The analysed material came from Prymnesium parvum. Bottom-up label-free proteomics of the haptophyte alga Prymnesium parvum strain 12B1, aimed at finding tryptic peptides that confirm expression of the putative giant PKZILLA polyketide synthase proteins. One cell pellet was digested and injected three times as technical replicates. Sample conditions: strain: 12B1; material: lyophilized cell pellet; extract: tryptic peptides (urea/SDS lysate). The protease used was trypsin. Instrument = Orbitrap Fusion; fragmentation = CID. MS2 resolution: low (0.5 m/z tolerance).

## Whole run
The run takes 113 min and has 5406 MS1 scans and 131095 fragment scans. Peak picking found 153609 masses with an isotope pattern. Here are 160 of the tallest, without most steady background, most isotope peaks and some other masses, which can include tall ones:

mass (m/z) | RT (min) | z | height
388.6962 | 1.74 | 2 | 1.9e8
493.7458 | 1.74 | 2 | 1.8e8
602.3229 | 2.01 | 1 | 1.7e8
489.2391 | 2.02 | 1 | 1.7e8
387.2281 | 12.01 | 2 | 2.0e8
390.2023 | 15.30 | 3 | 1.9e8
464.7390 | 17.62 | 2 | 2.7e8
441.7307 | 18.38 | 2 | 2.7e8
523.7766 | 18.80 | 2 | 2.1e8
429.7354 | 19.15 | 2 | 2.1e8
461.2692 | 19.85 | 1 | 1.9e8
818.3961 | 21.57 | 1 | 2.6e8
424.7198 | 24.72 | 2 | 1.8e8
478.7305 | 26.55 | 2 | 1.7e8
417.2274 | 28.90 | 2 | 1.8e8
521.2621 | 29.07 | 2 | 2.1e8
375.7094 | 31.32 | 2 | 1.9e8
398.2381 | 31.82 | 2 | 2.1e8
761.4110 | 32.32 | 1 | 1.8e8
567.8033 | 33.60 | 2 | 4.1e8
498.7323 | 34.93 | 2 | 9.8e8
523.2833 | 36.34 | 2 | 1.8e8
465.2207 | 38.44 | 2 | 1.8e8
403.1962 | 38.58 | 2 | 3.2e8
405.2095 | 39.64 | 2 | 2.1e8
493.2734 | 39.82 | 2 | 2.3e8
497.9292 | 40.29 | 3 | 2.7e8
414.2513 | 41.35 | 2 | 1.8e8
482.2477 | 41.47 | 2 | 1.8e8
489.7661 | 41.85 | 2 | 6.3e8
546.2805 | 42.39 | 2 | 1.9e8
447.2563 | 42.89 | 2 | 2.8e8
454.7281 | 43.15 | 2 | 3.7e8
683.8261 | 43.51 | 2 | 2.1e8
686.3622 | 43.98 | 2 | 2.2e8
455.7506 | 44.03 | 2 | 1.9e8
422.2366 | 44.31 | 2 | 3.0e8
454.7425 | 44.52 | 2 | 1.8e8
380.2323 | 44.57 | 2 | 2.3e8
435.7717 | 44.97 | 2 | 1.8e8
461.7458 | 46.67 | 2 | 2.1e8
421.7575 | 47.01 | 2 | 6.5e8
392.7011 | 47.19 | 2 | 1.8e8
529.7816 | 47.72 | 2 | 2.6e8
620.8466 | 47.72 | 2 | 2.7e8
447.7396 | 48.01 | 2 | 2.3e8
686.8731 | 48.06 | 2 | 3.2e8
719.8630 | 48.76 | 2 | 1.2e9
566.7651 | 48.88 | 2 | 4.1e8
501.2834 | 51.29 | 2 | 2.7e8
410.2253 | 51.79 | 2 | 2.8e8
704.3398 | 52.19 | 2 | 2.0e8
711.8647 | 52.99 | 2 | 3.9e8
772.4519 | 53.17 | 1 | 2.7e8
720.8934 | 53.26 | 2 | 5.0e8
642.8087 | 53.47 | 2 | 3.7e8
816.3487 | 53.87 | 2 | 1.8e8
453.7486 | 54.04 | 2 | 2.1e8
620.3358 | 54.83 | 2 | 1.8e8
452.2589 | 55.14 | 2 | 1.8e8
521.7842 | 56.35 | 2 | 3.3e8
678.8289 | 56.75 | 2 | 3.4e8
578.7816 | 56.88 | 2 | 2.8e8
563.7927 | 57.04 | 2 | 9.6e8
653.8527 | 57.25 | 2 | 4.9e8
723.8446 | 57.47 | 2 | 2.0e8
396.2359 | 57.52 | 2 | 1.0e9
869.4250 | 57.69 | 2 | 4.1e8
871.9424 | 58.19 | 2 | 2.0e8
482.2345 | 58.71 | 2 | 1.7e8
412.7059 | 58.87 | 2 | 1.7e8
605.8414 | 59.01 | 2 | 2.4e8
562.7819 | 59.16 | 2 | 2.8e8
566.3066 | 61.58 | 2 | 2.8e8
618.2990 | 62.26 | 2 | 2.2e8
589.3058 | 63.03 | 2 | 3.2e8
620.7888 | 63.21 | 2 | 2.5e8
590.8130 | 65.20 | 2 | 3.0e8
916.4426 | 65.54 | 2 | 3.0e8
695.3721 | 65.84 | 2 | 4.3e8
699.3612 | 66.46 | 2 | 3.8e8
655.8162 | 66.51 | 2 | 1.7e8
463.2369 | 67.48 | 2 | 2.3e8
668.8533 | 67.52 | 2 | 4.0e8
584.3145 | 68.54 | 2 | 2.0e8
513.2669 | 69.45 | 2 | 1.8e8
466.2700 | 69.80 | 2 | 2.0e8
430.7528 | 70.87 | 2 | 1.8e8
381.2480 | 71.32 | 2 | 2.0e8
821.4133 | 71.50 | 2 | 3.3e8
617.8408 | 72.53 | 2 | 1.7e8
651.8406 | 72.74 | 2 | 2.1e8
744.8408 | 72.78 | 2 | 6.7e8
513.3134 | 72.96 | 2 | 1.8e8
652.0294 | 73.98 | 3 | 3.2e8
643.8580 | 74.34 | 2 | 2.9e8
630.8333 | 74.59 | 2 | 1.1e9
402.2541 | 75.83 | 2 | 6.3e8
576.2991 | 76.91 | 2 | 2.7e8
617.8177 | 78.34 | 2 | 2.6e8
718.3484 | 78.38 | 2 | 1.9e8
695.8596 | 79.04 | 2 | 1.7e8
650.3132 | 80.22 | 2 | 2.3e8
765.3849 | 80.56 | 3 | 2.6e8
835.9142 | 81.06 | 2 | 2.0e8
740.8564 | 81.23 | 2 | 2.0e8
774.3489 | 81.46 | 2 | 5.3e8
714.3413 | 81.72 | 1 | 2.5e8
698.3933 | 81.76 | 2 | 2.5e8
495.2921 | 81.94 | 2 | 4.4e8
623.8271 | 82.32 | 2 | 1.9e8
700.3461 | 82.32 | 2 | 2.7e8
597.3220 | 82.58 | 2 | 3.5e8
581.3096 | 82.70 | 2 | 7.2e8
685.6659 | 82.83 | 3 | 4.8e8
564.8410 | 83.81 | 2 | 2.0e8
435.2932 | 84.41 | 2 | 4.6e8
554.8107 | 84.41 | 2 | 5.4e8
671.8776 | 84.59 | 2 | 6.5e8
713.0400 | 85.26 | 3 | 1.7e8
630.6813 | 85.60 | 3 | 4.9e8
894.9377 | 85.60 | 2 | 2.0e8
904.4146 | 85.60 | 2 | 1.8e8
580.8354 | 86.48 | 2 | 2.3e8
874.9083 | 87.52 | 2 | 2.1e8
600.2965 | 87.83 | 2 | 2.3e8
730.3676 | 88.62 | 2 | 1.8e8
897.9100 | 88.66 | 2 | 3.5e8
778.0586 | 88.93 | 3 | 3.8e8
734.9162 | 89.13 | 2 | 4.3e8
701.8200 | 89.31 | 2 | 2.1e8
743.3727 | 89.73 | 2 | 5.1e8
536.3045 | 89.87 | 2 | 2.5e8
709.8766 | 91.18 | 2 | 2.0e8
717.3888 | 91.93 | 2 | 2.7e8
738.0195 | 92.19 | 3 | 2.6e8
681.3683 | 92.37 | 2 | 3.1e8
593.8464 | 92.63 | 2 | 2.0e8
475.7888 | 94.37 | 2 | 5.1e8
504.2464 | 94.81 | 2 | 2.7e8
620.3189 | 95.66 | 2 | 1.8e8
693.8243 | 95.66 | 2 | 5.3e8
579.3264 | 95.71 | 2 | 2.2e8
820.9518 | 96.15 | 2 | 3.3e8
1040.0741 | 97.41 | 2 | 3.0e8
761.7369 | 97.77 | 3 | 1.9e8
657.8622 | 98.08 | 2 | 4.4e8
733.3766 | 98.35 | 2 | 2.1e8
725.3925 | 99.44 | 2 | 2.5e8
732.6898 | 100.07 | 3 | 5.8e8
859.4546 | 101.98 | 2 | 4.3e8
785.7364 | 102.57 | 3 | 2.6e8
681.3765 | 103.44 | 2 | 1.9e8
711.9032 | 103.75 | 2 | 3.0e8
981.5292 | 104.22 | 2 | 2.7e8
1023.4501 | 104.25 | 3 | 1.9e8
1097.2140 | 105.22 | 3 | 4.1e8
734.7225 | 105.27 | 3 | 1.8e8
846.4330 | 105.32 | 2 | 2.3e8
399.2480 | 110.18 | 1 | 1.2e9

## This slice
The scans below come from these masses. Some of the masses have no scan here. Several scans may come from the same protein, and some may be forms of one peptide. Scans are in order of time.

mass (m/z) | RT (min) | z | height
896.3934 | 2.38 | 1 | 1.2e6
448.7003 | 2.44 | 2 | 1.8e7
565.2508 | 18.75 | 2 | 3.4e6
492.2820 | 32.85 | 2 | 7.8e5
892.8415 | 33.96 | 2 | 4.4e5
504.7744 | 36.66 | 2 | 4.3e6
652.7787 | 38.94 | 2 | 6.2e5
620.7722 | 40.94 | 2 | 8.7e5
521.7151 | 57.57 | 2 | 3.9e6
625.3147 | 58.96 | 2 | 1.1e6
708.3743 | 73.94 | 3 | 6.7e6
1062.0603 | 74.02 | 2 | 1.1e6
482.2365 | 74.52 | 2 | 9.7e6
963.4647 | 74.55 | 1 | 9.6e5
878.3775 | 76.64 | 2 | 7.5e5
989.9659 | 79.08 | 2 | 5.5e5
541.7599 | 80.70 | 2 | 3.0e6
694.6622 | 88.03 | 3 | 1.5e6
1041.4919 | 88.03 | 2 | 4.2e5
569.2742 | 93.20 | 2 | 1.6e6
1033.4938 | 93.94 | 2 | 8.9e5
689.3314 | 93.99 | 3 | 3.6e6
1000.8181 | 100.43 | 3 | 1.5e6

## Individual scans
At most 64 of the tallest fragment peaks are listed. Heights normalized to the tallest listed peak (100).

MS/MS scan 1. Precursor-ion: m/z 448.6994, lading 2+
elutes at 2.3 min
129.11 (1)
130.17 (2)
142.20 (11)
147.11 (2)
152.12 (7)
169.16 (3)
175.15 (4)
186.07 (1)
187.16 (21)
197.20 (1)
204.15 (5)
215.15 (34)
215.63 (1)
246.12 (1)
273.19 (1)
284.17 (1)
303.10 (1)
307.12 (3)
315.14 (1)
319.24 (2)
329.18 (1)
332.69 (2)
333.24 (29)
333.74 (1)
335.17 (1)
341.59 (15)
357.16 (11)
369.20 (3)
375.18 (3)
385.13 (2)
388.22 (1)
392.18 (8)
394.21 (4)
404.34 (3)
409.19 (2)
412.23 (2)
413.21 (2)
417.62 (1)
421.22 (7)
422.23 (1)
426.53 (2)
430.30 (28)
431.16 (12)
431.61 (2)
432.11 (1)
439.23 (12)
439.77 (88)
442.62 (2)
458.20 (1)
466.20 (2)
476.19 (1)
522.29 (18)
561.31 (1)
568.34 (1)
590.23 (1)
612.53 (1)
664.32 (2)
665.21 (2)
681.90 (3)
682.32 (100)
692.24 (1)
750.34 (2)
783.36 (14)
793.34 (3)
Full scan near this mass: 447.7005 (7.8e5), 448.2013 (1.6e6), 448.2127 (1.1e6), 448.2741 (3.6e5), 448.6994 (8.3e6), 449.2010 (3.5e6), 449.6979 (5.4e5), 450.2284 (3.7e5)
Best hit: LTC[+57.0215]TNC[+57.0215]K - 0.99
Peak assignments: 147.11 -> y1, 187.16 -> a2, 215.15 -> b2, 307.12 -> y2, 341.59 -> y5++, 357.16 -> b3-H2O, 375.18 -> b3, 392.18 -> y6++, 421.22 -> y3, 422.23 -> y3 M+1, 439.77 -> p-H2O++, 522.29 -> y4, 682.32 -> y5, 783.36 -> y6

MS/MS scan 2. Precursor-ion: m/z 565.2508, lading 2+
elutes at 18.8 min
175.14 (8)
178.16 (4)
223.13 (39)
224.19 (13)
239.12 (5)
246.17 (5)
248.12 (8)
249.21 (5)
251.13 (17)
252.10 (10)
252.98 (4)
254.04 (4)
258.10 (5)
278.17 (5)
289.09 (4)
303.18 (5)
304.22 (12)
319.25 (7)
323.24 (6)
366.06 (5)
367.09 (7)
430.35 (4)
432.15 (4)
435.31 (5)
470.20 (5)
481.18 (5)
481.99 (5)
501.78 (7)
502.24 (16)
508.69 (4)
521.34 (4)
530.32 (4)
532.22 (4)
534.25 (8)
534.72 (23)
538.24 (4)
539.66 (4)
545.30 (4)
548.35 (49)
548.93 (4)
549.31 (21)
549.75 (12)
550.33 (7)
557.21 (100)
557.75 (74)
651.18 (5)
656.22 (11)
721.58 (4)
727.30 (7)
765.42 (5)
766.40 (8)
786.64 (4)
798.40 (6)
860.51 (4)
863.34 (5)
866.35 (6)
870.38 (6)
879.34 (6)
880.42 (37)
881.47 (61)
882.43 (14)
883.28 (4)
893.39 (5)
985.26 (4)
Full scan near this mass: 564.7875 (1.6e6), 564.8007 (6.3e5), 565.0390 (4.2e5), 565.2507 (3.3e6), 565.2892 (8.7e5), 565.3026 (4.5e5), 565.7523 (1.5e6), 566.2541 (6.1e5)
Best hit: SYDDTSAAATK - 0.99
Peak assignments: 223.13 -> a2, 248.12 -> y2, 251.13 -> b2, 319.25 -> y3, 481.18 -> b4, 530.32 -> y6-H2O, 548.35 -> y6, 557.21 -> p-NH3++, 651.18 -> b6-H2O, 882.43 -> b9, 883.28 -> b9 M+1

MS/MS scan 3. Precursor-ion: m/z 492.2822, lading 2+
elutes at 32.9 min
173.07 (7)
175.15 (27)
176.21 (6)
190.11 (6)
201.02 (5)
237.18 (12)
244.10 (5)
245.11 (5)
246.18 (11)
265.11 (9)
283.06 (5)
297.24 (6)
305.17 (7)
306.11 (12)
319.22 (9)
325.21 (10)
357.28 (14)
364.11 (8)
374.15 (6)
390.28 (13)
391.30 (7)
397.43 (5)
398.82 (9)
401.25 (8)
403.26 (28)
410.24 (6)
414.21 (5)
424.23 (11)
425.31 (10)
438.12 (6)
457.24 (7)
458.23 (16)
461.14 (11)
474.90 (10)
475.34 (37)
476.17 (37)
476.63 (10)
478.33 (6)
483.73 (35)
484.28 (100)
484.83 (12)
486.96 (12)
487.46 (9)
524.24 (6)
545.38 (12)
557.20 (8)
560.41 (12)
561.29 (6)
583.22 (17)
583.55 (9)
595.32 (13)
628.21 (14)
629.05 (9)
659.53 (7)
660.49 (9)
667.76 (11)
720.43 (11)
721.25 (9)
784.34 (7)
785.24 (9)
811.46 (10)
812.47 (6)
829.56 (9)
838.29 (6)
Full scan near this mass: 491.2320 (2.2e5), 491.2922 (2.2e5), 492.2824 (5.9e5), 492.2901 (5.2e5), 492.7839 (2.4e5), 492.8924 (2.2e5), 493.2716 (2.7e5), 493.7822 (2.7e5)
Best hit: unidentified

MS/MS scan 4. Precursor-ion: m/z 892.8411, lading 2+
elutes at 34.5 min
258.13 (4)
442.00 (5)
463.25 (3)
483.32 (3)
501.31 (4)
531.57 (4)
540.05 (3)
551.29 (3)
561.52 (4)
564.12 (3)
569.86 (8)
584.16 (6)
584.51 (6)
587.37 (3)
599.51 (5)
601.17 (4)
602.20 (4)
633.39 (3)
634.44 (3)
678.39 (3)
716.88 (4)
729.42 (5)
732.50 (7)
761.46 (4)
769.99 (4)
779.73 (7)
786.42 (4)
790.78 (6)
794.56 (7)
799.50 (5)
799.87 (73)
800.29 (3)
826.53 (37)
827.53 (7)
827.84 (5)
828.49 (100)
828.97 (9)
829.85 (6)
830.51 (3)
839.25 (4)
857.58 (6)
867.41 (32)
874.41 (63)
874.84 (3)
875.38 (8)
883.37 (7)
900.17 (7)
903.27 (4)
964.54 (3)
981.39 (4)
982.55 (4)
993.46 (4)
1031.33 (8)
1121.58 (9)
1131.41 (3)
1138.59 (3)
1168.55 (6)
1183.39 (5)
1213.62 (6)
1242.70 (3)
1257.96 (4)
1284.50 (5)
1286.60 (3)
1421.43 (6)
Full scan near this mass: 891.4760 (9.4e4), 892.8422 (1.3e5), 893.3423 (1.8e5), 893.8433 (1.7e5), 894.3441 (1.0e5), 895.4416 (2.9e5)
Best hit: GEPC[+57.0215]GTDSNPGEGYGC[+57.0215]K - 0.99
Peak assignments: 501.31 -> b5, 799.87 -> y15++, 867.41 -> y8, 900.17 -> b9-H2O, 981.39 -> y9, 1284.50 -> y12, 1421.43 -> b14

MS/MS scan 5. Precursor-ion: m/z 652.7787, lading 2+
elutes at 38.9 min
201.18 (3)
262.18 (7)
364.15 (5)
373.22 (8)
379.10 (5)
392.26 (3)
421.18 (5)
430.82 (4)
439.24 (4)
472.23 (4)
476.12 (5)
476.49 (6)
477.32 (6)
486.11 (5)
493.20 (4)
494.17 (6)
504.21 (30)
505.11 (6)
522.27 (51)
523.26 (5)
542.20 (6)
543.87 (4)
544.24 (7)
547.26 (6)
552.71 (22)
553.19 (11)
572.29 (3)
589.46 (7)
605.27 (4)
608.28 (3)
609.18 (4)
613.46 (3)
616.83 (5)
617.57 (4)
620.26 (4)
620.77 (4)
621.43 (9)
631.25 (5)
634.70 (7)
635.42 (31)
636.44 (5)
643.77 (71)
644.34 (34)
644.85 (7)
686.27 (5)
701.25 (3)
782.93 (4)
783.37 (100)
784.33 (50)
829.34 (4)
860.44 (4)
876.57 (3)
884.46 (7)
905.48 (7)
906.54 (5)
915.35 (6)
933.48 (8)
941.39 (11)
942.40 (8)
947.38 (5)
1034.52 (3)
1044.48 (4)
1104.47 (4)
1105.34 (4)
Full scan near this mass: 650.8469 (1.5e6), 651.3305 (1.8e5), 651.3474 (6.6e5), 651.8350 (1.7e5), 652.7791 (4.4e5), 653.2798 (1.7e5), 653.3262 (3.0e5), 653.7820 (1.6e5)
Best hit: AEYGTPGSYGM[+15.9949]R - 0.99
Peak assignments: 201.18 -> b2, 364.15 -> b3, 379.10 -> y3, 421.18 -> b4, 494.17 -> a5, 504.21 -> b5-H2O, 505.11 -> b5-H2O M+1, 522.27 -> b5, 523.26 -> b5 M+1, 542.20 -> y4, 552.71 -> y10++, 643.77 -> p-H2O++, 686.27 -> y6, 783.37 -> y7, 784.33 -> y7 M+1, 884.46 -> y8, 941.39 -> y9, 942.40 -> y9 M+1, 1104.47 -> y10, 1105.34 -> y10 M+1

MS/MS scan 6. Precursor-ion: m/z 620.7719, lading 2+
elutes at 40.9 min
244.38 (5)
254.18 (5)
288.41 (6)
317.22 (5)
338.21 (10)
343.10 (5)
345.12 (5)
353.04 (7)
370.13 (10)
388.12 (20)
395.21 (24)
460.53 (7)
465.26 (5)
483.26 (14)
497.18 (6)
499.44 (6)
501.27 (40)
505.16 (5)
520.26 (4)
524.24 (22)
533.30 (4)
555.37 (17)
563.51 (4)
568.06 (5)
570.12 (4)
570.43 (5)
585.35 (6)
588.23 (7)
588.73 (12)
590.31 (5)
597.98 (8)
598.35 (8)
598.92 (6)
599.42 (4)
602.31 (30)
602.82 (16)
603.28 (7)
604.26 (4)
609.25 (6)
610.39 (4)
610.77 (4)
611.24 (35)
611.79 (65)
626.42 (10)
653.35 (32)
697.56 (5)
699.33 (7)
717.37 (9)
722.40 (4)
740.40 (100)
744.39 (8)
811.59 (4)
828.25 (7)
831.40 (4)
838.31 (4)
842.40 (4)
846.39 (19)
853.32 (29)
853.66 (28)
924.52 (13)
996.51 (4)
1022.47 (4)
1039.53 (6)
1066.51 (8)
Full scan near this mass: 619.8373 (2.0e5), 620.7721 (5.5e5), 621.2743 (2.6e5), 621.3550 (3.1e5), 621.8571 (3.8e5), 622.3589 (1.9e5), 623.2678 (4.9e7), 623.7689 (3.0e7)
Best hit: GGDSALSEEGYR - 0.99
Peak assignments: 317.22 -> b4, 338.21 -> y2, 370.13 -> b5-H2O, 388.12 -> b5, 395.21 -> y3, 483.26 -> b6-H2O, 501.27 -> b6, 524.24 -> y4, 588.23 -> b7, 611.79 -> p-H2O++, 653.35 -> y5, 699.33 -> b8-H2O, 717.37 -> b8, 722.40 -> y6-H2O, 740.40 -> y6, 846.39 -> b9, 853.32 -> y7, 924.52 -> y8, 1066.51 -> b11

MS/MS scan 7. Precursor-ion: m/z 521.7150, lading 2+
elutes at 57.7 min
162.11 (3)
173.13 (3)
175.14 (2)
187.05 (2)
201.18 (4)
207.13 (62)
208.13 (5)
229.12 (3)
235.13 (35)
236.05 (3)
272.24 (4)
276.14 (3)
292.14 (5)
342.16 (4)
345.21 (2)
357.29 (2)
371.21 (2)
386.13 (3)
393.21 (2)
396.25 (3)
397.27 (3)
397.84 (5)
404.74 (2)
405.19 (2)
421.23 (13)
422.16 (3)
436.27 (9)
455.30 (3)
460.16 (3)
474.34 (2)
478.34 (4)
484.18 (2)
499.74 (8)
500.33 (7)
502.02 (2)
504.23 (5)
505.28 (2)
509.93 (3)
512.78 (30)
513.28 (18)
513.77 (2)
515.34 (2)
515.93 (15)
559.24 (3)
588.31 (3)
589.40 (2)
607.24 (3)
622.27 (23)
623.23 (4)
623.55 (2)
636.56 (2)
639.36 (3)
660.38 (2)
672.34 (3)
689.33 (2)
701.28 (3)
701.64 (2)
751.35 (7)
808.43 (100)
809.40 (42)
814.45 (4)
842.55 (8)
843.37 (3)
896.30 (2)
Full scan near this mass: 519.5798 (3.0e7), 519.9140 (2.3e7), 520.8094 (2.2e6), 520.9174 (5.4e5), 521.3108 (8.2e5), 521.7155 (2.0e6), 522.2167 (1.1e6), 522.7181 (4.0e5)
Best hit: SFGEWC[+57.0215]EK - 0.99
Peak assignments: 207.13 -> a2, 235.13 -> b2, 276.14 -> y2, 292.14 -> b3, 393.21 -> a4, 421.23 -> b4, 422.16 -> b4 M+1, 436.27 -> y3, 512.78 -> p-H2O++, 607.24 -> b5, 622.27 -> y4, 623.23 -> y4 M+1, 751.35 -> y5, 808.43 -> y6, 809.40 -> y6 M+1, 896.30 -> b7

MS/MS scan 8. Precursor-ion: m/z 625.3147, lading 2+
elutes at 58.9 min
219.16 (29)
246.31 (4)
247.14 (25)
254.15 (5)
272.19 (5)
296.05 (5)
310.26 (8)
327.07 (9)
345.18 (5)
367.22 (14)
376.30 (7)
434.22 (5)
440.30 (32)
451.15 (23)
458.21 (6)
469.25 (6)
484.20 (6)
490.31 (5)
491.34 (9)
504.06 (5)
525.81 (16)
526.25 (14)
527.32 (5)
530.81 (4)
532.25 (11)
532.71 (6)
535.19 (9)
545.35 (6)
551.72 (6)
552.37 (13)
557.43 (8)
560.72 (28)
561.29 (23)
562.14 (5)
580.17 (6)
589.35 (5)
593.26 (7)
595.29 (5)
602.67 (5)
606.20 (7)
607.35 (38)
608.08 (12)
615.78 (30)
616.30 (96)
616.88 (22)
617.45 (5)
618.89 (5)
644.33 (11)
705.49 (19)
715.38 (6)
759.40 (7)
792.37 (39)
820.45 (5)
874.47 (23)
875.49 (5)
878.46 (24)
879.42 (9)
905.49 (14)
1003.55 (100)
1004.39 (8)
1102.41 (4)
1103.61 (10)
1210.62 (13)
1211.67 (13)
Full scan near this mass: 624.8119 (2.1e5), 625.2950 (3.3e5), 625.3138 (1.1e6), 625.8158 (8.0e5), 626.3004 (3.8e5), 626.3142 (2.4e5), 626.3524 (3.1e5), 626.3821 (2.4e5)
Best hit: FVEDDSPTLVK - 0.99
Peak assignments: 219.16 -> a2, 246.31 -> y2, 247.14 -> b2, 376.30 -> b3, 491.34 -> b4, 557.43 -> y5, 606.20 -> b5, 616.30 -> p-H2O++, 644.33 -> y6, 759.40 -> y7, 874.47 -> y8, 875.49 -> y8 M+1, 1003.55 -> y9, 1103.61 -> b10

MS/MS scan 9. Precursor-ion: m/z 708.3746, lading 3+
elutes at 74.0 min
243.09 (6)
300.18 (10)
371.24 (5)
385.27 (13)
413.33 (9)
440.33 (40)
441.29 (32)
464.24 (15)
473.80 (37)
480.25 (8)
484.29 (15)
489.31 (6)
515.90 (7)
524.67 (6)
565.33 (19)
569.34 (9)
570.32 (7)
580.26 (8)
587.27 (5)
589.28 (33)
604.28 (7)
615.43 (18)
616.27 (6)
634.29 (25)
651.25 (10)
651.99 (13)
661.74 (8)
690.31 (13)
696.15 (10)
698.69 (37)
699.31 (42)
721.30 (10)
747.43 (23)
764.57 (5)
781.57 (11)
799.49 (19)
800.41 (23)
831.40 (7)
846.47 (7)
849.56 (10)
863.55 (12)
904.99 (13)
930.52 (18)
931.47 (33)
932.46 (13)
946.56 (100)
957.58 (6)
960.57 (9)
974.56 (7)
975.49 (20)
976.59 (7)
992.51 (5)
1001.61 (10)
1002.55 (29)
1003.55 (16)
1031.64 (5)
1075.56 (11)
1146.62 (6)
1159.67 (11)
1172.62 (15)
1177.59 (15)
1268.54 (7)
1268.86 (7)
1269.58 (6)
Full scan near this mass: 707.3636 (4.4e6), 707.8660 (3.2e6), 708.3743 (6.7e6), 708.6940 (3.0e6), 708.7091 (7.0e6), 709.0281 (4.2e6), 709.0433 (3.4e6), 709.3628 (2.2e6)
Best hit: EGKPPLVQQAEPGNIYNIR - 0.90
Peak assignments: 385.27 -> y3-NH3, 473.80 -> y8++, 480.25 -> b9-H2O++, 489.31 -> b9++, 515.90 -> b10-H2O++, 524.67 -> b10++, 565.33 -> y4, 589.28 -> b11++, 604.28 -> b6-H2O, 721.30 -> b7, 849.56 -> y7 or b8, 904.99 -> y16++, 946.56 -> y8, 975.49 -> b18++, 1031.64 -> b10-NH3, 1075.56 -> y9, 1146.62 -> y10, 1159.67 -> b11-H2O, 1177.59 -> b11

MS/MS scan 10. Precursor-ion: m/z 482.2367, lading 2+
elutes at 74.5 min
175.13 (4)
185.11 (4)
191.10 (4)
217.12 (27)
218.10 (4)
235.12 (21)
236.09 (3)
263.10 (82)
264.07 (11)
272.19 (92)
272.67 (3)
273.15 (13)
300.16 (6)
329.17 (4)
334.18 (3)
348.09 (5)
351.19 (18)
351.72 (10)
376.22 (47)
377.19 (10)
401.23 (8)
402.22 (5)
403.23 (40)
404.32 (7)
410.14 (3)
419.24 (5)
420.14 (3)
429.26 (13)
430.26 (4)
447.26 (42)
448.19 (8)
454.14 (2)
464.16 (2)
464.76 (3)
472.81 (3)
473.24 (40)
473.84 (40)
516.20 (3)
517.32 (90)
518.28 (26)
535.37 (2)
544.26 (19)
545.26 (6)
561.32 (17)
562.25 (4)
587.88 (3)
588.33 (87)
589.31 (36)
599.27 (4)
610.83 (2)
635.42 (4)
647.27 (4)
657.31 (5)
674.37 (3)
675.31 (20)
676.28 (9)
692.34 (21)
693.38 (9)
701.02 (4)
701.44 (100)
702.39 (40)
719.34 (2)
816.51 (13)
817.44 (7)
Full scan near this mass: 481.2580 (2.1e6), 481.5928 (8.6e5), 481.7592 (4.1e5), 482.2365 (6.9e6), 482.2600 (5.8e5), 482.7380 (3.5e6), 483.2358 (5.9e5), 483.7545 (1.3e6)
Best hit: FDLANMPR - 0.99
Peak assignments: 175.13 -> y1, 235.12 -> a2, 263.10 -> b2, 272.19 -> y2, 351.19 -> y6++, 376.22 -> b3, 377.19 -> b3 M+1, 403.23 -> y3, 404.32 -> y3 M+1, 419.24 -> a4, 429.26 -> b4-H2O, 430.26 -> b4-H2O M+1, 447.26 -> b4, 448.19 -> b4 M+1, 473.24 -> p-H2O++, 517.32 -> y4, 518.28 -> y4 M+1, 544.26 -> b5-NH3, 545.26 -> b5-NH3 M+1, 561.32 -> b5, 562.25 -> b5 M+1, 588.33 -> y5, 589.31 -> y5 M+1, 674.37 -> b6-H2O, 675.31 -> b6-NH3, 676.28 -> b6-NH3 M+1, 692.34 -> b6, 693.38 -> b6 M+1, 701.44 -> y6, 702.39 -> y6 M+1, 816.51 -> y7, 817.44 -> y7 M+1

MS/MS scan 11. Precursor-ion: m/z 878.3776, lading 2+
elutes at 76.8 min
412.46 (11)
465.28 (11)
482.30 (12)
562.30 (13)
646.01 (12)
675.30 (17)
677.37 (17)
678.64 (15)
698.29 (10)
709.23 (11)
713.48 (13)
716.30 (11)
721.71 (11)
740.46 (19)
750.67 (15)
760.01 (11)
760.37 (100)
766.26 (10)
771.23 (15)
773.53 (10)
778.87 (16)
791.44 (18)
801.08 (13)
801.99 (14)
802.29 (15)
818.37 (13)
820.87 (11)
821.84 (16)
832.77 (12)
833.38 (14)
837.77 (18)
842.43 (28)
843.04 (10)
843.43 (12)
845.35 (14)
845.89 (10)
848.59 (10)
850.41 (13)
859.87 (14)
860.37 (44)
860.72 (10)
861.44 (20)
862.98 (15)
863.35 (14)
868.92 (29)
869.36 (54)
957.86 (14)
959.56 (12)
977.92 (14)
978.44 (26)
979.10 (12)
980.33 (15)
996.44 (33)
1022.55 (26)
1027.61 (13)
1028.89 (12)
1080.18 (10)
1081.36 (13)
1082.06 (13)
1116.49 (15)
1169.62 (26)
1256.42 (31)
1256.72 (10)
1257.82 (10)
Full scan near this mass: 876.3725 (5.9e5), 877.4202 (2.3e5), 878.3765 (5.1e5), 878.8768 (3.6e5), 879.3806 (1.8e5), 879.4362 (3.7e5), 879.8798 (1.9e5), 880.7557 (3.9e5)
Best hit: GGAGADASFFDPENASSR - 0.90
Peak assignments: 482.30 -> b7-H2O, 716.30 -> b9-H2O, 760.37 -> y7, 863.35 -> b10-H2O, 869.36 -> p-H2O++, 978.44 -> b11-H2O, 996.44 -> b11, 1022.55 -> y9, 1169.62 -> y10, 1256.42 -> y11

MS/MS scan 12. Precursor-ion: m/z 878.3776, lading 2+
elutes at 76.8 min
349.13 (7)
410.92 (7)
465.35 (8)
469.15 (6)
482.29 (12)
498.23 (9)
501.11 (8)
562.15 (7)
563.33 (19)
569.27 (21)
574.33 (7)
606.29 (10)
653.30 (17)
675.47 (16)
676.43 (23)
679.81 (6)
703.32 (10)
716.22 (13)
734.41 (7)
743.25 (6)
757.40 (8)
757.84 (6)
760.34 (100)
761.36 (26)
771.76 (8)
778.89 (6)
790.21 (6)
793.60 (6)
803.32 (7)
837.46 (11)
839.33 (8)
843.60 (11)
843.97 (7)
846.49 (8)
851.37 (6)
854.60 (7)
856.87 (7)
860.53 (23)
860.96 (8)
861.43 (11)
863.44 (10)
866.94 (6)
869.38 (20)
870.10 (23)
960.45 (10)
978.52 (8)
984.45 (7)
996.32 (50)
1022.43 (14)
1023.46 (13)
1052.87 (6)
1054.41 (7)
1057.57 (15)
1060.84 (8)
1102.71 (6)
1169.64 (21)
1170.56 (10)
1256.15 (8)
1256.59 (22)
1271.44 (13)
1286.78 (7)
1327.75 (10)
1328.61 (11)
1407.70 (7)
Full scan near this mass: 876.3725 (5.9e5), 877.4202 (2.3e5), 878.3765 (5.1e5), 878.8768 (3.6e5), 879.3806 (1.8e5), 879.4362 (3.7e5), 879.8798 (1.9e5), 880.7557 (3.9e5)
Same precursor as scan 11 and at about the same time. Shared peaks include scan 11's b11, y7, y9, y10 and y11.
Best hit: GGAGADASFFDPENASSR - 0.90
Peak assignments: 349.13 -> y3, 482.29 -> b7-H2O, 569.27 -> b8-H2O, 716.22 -> b9-H2O, 734.41 -> b9, 743.25 -> y7-NH3, 757.40 -> y14++, 760.34 -> y7, 761.36 -> y7 M+1, 863.44 -> b10-H2O, 869.38 -> p-H2O++, 978.52 -> b11-H2O, 996.32 -> b11, 1022.43 -> y9, 1169.64 -> y10, 1170.56 -> y10 M+1, 1256.59 -> y11, 1327.75 -> y12, 1407.70 -> b15

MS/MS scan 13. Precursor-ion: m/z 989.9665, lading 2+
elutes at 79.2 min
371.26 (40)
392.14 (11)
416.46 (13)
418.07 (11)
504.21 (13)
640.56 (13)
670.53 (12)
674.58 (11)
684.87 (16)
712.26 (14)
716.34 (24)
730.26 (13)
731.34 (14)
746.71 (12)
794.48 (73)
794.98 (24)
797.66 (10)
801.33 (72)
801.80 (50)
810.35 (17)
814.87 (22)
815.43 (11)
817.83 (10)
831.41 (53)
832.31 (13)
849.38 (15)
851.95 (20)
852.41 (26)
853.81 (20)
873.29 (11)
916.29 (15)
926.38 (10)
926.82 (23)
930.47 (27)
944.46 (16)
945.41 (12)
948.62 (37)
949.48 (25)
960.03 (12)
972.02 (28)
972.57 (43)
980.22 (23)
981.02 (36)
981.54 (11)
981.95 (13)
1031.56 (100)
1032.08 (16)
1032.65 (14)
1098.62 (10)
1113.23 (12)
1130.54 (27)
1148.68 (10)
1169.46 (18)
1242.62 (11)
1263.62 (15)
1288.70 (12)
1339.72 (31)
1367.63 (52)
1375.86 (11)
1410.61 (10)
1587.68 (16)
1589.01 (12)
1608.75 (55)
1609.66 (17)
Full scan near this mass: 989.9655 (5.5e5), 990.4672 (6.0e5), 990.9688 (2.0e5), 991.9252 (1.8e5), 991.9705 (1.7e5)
Best hit: LYDPDSGTVSIDGQDIQR - 0.99
Peak assignments: 392.14 -> b3, 716.34 -> y6, 730.26 -> b7-H2O, 794.48 -> y15++, 831.41 -> y7, 832.31 -> y7 M+1, 849.38 -> b8, 851.95 -> y16++, 930.47 -> b9-H2O, 944.46 -> y8, 945.41 -> y8 M+1, 948.62 -> b9, 949.48 -> b9 M+1, 981.02 -> p-H2O++, 1031.56 -> y9, 1130.54 -> y10 or b11-H2O, 1148.68 -> b11, 1263.62 -> b12, 1288.70 -> y12, 1587.68 -> y15

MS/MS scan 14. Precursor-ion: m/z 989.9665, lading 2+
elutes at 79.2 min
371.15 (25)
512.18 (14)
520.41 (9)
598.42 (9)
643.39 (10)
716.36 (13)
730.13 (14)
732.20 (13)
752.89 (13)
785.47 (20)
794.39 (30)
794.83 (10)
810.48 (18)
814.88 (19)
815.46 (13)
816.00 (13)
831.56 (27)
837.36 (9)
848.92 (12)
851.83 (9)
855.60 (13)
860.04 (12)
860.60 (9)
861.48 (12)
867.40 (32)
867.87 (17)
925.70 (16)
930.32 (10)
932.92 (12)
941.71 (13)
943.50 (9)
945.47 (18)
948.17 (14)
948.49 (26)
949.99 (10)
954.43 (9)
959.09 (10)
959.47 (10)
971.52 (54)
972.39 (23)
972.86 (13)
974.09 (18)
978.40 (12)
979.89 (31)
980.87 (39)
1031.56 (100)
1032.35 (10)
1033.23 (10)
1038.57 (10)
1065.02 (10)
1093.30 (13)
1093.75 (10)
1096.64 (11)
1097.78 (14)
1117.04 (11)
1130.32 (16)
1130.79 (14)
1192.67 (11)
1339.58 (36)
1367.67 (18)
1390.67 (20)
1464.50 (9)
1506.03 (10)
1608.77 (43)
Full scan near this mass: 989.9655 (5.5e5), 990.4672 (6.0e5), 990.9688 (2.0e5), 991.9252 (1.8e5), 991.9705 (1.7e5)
The same precursor as scan 13 and at about the same time. The peaks in common include that scan's b9, y6, y7, y9 and y15++.
Best hit: LYDPDSGTVSIDGQDIQR - 0.90
Peak assignments: 716.36 -> y6, 794.39 -> y15++, 831.56 -> y7, 930.32 -> b9-H2O, 948.49 -> b9, 980.87 -> p-H2O++, 1031.56 -> y9, 1130.79 -> y10

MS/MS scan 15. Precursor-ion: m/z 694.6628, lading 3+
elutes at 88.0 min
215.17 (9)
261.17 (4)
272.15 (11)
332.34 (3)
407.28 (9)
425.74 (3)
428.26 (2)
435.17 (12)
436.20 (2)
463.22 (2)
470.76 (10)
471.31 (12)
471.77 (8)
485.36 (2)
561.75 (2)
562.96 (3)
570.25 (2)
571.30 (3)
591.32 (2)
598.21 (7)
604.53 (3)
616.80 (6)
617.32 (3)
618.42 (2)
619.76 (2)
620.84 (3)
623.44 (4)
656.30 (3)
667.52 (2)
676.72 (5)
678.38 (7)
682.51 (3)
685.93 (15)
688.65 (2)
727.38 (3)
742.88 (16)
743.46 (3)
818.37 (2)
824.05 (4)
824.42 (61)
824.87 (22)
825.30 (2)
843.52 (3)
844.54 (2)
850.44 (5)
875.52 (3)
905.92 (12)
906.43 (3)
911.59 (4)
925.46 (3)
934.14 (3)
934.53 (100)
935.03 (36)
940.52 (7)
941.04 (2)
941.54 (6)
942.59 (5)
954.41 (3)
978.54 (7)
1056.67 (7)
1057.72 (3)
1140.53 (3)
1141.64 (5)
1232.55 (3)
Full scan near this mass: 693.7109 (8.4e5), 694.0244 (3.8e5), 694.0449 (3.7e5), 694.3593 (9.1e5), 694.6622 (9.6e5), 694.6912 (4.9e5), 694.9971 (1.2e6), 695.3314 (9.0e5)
Best hit: DVGYYEDTPLSLNHALM[+15.9949]K - 0.90
Peak assignments: 215.17 -> b2, 272.15 -> b3, 407.28 -> y3, 435.17 -> b4, 436.20 -> b4 M+1, 598.21 -> b5, 678.38 -> y12++, 727.38 -> b6, 742.88 -> y13++, 824.42 -> y14++, 905.92 -> y15++, 911.59 -> y8-H2O, 934.53 -> y16++

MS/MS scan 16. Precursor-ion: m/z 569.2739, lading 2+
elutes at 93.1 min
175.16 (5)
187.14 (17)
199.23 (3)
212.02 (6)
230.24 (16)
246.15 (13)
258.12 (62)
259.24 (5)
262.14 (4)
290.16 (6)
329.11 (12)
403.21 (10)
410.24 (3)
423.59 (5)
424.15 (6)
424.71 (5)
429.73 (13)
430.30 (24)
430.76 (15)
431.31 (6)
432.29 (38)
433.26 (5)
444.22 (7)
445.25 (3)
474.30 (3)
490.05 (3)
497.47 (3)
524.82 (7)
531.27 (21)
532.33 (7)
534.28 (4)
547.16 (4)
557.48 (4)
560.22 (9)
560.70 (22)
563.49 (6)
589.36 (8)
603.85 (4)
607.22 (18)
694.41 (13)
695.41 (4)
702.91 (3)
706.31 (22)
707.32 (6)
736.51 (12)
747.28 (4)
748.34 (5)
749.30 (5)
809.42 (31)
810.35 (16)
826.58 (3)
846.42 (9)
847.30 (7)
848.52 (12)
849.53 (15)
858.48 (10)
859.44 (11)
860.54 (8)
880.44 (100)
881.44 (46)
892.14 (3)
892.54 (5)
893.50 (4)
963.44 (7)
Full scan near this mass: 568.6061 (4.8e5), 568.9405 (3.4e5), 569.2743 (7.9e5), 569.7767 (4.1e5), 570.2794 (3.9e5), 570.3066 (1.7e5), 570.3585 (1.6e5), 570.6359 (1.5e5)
Best hit: AWADYVWAR - 0.99
Peak assignments: 175.16 -> y1, 230.24 -> a2, 246.15 -> y2, 258.12 -> b2, 329.11 -> b3, 432.29 -> y3, 433.26 -> y3 M+1, 444.22 -> b4, 445.25 -> b4 M+1, 531.27 -> y4, 532.33 -> y4 M+1, 560.22 -> p-H2O++, 607.22 -> b5, 694.41 -> y5, 695.41 -> y5 M+1, 706.31 -> b6, 707.32 -> b6 M+1, 809.42 -> y6, 810.35 -> y6 M+1, 880.44 -> y7, 881.44 -> y7 M+1, 892.54 -> b7, 963.44 -> b8

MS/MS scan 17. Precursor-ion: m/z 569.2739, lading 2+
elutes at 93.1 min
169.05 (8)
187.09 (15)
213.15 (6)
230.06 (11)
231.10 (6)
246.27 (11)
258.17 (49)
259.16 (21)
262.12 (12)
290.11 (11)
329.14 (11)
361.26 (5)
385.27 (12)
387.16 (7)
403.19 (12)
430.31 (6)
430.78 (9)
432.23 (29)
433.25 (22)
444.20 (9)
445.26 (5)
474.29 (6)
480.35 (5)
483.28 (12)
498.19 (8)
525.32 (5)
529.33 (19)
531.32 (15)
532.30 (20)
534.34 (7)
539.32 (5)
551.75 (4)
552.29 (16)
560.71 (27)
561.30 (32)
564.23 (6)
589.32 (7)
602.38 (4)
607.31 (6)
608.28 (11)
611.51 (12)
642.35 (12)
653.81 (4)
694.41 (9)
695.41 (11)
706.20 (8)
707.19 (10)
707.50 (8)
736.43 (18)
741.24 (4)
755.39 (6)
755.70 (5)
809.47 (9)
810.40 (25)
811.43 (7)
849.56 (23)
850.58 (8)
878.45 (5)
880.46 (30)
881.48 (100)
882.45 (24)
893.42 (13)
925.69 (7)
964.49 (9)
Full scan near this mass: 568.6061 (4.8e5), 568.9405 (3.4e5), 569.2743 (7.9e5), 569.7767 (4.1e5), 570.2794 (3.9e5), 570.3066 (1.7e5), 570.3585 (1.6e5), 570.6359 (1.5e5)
Same precursor as scan 16 and at about the same time. Shared peaks include that scan's b5, b6, y2, y3, y4, y5, y6 and y7.
Best hit: AWADYVWAR - 0.99
Peak assignments: 230.06 -> a2, 246.27 -> y2, 258.17 -> b2, 329.14 -> b3, 432.23 -> y3, 444.20 -> b4, 531.32 -> y4, 589.32 -> b5-H2O, 607.31 -> b5, 694.41 -> y5, 706.20 -> b6, 809.47 -> y6, 880.46 -> y7

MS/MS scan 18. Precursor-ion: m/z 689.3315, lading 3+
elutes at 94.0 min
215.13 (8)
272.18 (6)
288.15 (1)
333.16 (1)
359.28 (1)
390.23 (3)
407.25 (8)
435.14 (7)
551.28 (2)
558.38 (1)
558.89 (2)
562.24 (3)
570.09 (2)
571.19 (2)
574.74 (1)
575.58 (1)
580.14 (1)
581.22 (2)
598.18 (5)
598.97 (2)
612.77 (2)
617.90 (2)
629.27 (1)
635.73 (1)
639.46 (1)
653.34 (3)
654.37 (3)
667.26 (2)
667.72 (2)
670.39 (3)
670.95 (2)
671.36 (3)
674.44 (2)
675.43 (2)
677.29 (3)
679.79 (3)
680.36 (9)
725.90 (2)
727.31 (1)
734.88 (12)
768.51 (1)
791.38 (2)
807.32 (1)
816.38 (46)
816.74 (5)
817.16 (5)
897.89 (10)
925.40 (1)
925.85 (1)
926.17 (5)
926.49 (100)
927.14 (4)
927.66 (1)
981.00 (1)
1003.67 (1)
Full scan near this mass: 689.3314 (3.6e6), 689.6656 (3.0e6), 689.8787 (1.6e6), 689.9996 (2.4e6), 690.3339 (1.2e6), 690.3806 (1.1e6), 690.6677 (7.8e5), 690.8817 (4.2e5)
Relative to scan 15, the neutral mass is about 15.99 Da lighter. The peaks in common include scan 15's b2, b3, b4 and b5. Moved by the same mass, divided by the ion's charge: that scan's y12++ to 670.39, y14++ to 816.38, y15++ to 897.89, y16++ to 926.49.
Best hit: DVGYYEDTPLSLNHALMK - 0.90
Peak assignments: 215.13 -> b2, 272.18 -> b3, 407.25 -> a4, 435.14 -> b4, 562.24 -> y10++, 598.18 -> b5, 670.39 -> y12++, 677.29 -> b12++, 816.38 -> y14++, 897.89 -> y15++, 926.49 -> y16++

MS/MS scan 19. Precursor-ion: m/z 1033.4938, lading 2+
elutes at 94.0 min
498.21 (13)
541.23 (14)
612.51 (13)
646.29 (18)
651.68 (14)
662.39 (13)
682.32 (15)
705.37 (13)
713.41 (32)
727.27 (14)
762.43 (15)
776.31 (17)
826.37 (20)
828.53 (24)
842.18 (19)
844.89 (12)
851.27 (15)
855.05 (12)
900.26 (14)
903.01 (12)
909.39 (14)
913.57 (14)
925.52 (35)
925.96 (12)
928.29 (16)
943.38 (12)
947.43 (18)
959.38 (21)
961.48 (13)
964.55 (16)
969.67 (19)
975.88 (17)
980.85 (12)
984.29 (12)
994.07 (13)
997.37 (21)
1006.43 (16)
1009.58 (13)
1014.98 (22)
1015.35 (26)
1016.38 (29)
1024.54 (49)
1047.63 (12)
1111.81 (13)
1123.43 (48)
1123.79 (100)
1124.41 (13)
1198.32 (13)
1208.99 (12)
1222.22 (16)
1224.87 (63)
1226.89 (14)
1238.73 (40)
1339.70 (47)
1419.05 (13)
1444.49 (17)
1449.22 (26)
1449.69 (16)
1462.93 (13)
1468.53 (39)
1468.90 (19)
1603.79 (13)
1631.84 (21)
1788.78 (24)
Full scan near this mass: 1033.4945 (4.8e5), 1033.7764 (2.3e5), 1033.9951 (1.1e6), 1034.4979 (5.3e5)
Best hit: DVGYYEDTPLSLNHALMK - 0.99
Peak assignments: 713.41 -> y6, 727.27 -> b6, 826.37 -> y7, 842.18 -> b7, 913.57 -> y8, 925.52 -> b8-H2O, 943.38 -> b8, 1009.58 -> y9-NH3, 1024.54 -> p-H2O++, 1123.79 -> y10, 1224.87 -> y11, 1339.70 -> y12, 1449.69 -> b13-H2O, 1468.53 -> y13, 1631.84 -> y14, 1788.78 -> b16

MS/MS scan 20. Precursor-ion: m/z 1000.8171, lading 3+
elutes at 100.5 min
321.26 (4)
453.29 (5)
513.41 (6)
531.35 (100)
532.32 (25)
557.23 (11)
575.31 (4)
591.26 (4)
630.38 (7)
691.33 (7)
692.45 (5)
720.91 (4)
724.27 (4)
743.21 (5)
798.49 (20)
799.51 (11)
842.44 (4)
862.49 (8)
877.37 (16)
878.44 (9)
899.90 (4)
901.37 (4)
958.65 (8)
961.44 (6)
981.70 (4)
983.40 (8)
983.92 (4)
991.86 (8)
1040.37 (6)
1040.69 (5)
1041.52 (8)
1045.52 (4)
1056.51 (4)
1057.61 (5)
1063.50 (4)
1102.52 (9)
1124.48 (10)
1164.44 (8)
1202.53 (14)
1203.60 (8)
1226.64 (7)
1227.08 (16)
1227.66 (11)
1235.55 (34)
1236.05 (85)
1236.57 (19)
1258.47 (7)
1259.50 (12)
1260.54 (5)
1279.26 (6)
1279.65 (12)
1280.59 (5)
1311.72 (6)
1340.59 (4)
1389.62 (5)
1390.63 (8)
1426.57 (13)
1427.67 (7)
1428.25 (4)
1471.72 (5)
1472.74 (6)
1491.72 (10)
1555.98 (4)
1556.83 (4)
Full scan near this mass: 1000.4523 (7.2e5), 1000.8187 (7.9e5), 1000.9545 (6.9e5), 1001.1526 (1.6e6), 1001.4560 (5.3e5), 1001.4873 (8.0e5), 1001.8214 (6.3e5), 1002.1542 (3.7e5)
Best hit: QIDIDEGKVDVVEMNLDEC[+57.0215]PAVPLSSK - 0.90
Peak assignments: 321.26 -> y3, 453.29 -> b4-NH3, 513.41 -> y5-H2O, 531.35 -> y5, 532.32 -> y5 M+1, 557.23 -> b10++ or a5, 630.38 -> y6, 720.91 -> b13++, 798.49 -> y8, 799.51 -> y8 M+1, 899.90 -> b16++, 958.65 -> y9, 1202.53 -> y11, 1203.60 -> y11 M+1, 1226.64 -> b22-H2O++, 1236.05 -> b22++, 1311.72 -> b12, 1340.59 -> b24++

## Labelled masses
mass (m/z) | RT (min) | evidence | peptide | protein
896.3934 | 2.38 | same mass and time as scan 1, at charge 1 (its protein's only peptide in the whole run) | LTC[+57.0215]TNC[+57.0215]K | NADH-cytochrome b5 reductase (A0AB34JY16) (rests on one peptide)
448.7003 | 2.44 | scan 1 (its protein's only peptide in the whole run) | LTC[+57.0215]TNC[+57.0215]K | NADH-cytochrome b5 reductase (A0AB34JY16) (rests on one peptide)
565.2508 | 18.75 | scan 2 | SYDDTSAAATK | Aminoacyl-tRNA hydrolase (A0AB34IF14)
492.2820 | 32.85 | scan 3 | not assigned | -
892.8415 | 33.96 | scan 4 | GEPC[+57.0215]GTDSNPGEGYGC[+57.0215]K | Uncharacterized protein (A0AB34JD76)
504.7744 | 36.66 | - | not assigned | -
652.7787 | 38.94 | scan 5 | AEYGTPGSYGM[+15.9949]R | NADH dehydrogenase [ubiquinone] 1 alpha subcomplex subunit 7 (A0AB34JUZ7)
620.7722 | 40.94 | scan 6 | GGDSALSEEGYR | 6-phosphofructo-2-kinase domain-containing protein (A0AB34K7N1)
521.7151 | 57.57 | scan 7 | SFGEWC[+57.0215]EK | Aminoacyl-tRNA hydrolase (A0AB34IF14)
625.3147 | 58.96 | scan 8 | FVEDDSPTLVK | Uncharacterized protein (A0AB34K470)
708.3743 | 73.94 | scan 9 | EGKPPLVQQAEPGNIYNIR | NADH dehydrogenase [ubiquinone] 1 alpha subcomplex subunit 7 (A0AB34JUZ7)
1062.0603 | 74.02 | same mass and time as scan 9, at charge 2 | EGKPPLVQQAEPGNIYNIR | NADH dehydrogenase [ubiquinone] 1 alpha subcomplex subunit 7 (A0AB34JUZ7)
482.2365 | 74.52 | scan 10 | FDLANMPR | Aminoacyl-tRNA hydrolase (A0AB34IF14)
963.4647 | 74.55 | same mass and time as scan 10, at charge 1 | FDLANMPR | Aminoacyl-tRNA hydrolase (A0AB34IF14)
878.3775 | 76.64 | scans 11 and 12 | GGAGADASFFDPENASSR | 6-phosphofructo-2-kinase domain-containing protein (A0AB34K7N1)
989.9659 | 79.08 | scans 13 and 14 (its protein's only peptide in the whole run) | LYDPDSGTVSIDGQDIQR | ATP-dependent transporter ycf16 (A0AB34IKD3) (rests on one peptide)
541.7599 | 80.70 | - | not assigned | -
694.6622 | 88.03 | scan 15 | DVGYYEDTPLSLNHALM[+15.9949]K | NADH dehydrogenase [ubiquinone] 1 alpha subcomplex subunit 7 (A0AB34JUZ7)
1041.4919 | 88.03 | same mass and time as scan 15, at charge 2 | DVGYYEDTPLSLNHALM[+15.9949]K | NADH dehydrogenase [ubiquinone] 1 alpha subcomplex subunit 7 (A0AB34JUZ7)
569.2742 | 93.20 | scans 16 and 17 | AWADYVWAR | NADH dehydrogenase [ubiquinone] 1 alpha subcomplex subunit 7 (A0AB34JUZ7)
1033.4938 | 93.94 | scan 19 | DVGYYEDTPLSLNHALMK | NADH dehydrogenase [ubiquinone] 1 alpha subcomplex subunit 7 (A0AB34JUZ7)
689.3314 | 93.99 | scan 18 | DVGYYEDTPLSLNHALMK | NADH dehydrogenase [ubiquinone] 1 alpha subcomplex subunit 7 (A0AB34JUZ7)
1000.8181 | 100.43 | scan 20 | QIDIDEGKVDVVEMNLDEC[+57.0215]PAVPLSSK | Aminoacyl-tRNA hydrolase (A0AB34IF14)

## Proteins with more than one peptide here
- Scans 2, 7, 10 and 20: 4 peptides of Aminoacyl-tRNA hydrolase (AB1Y20_014193, A0AB34IF14). These scans cover residues 118-160 and 174-184 of its 193 residues.
- Scans 5, 9, 15, 16, 17, 18 and 19: 4 peptides of NADH dehydrogenase [ubiquinone] 1 alpha subcomplex subunit 7 (AB1Y20_020579, A0AB34JUZ7). These scans cover residues 5-13, 46-64, 74-91 and 119-130 of its 148 residues.
- Scans 6, 11 and 12: 2 peptides of 6-phosphofructo-2-kinase domain-containing protein (AB1Y20_000271, A0AB34K7N1). These scans cover residues 94-111 and 289-300 of its 484 residues.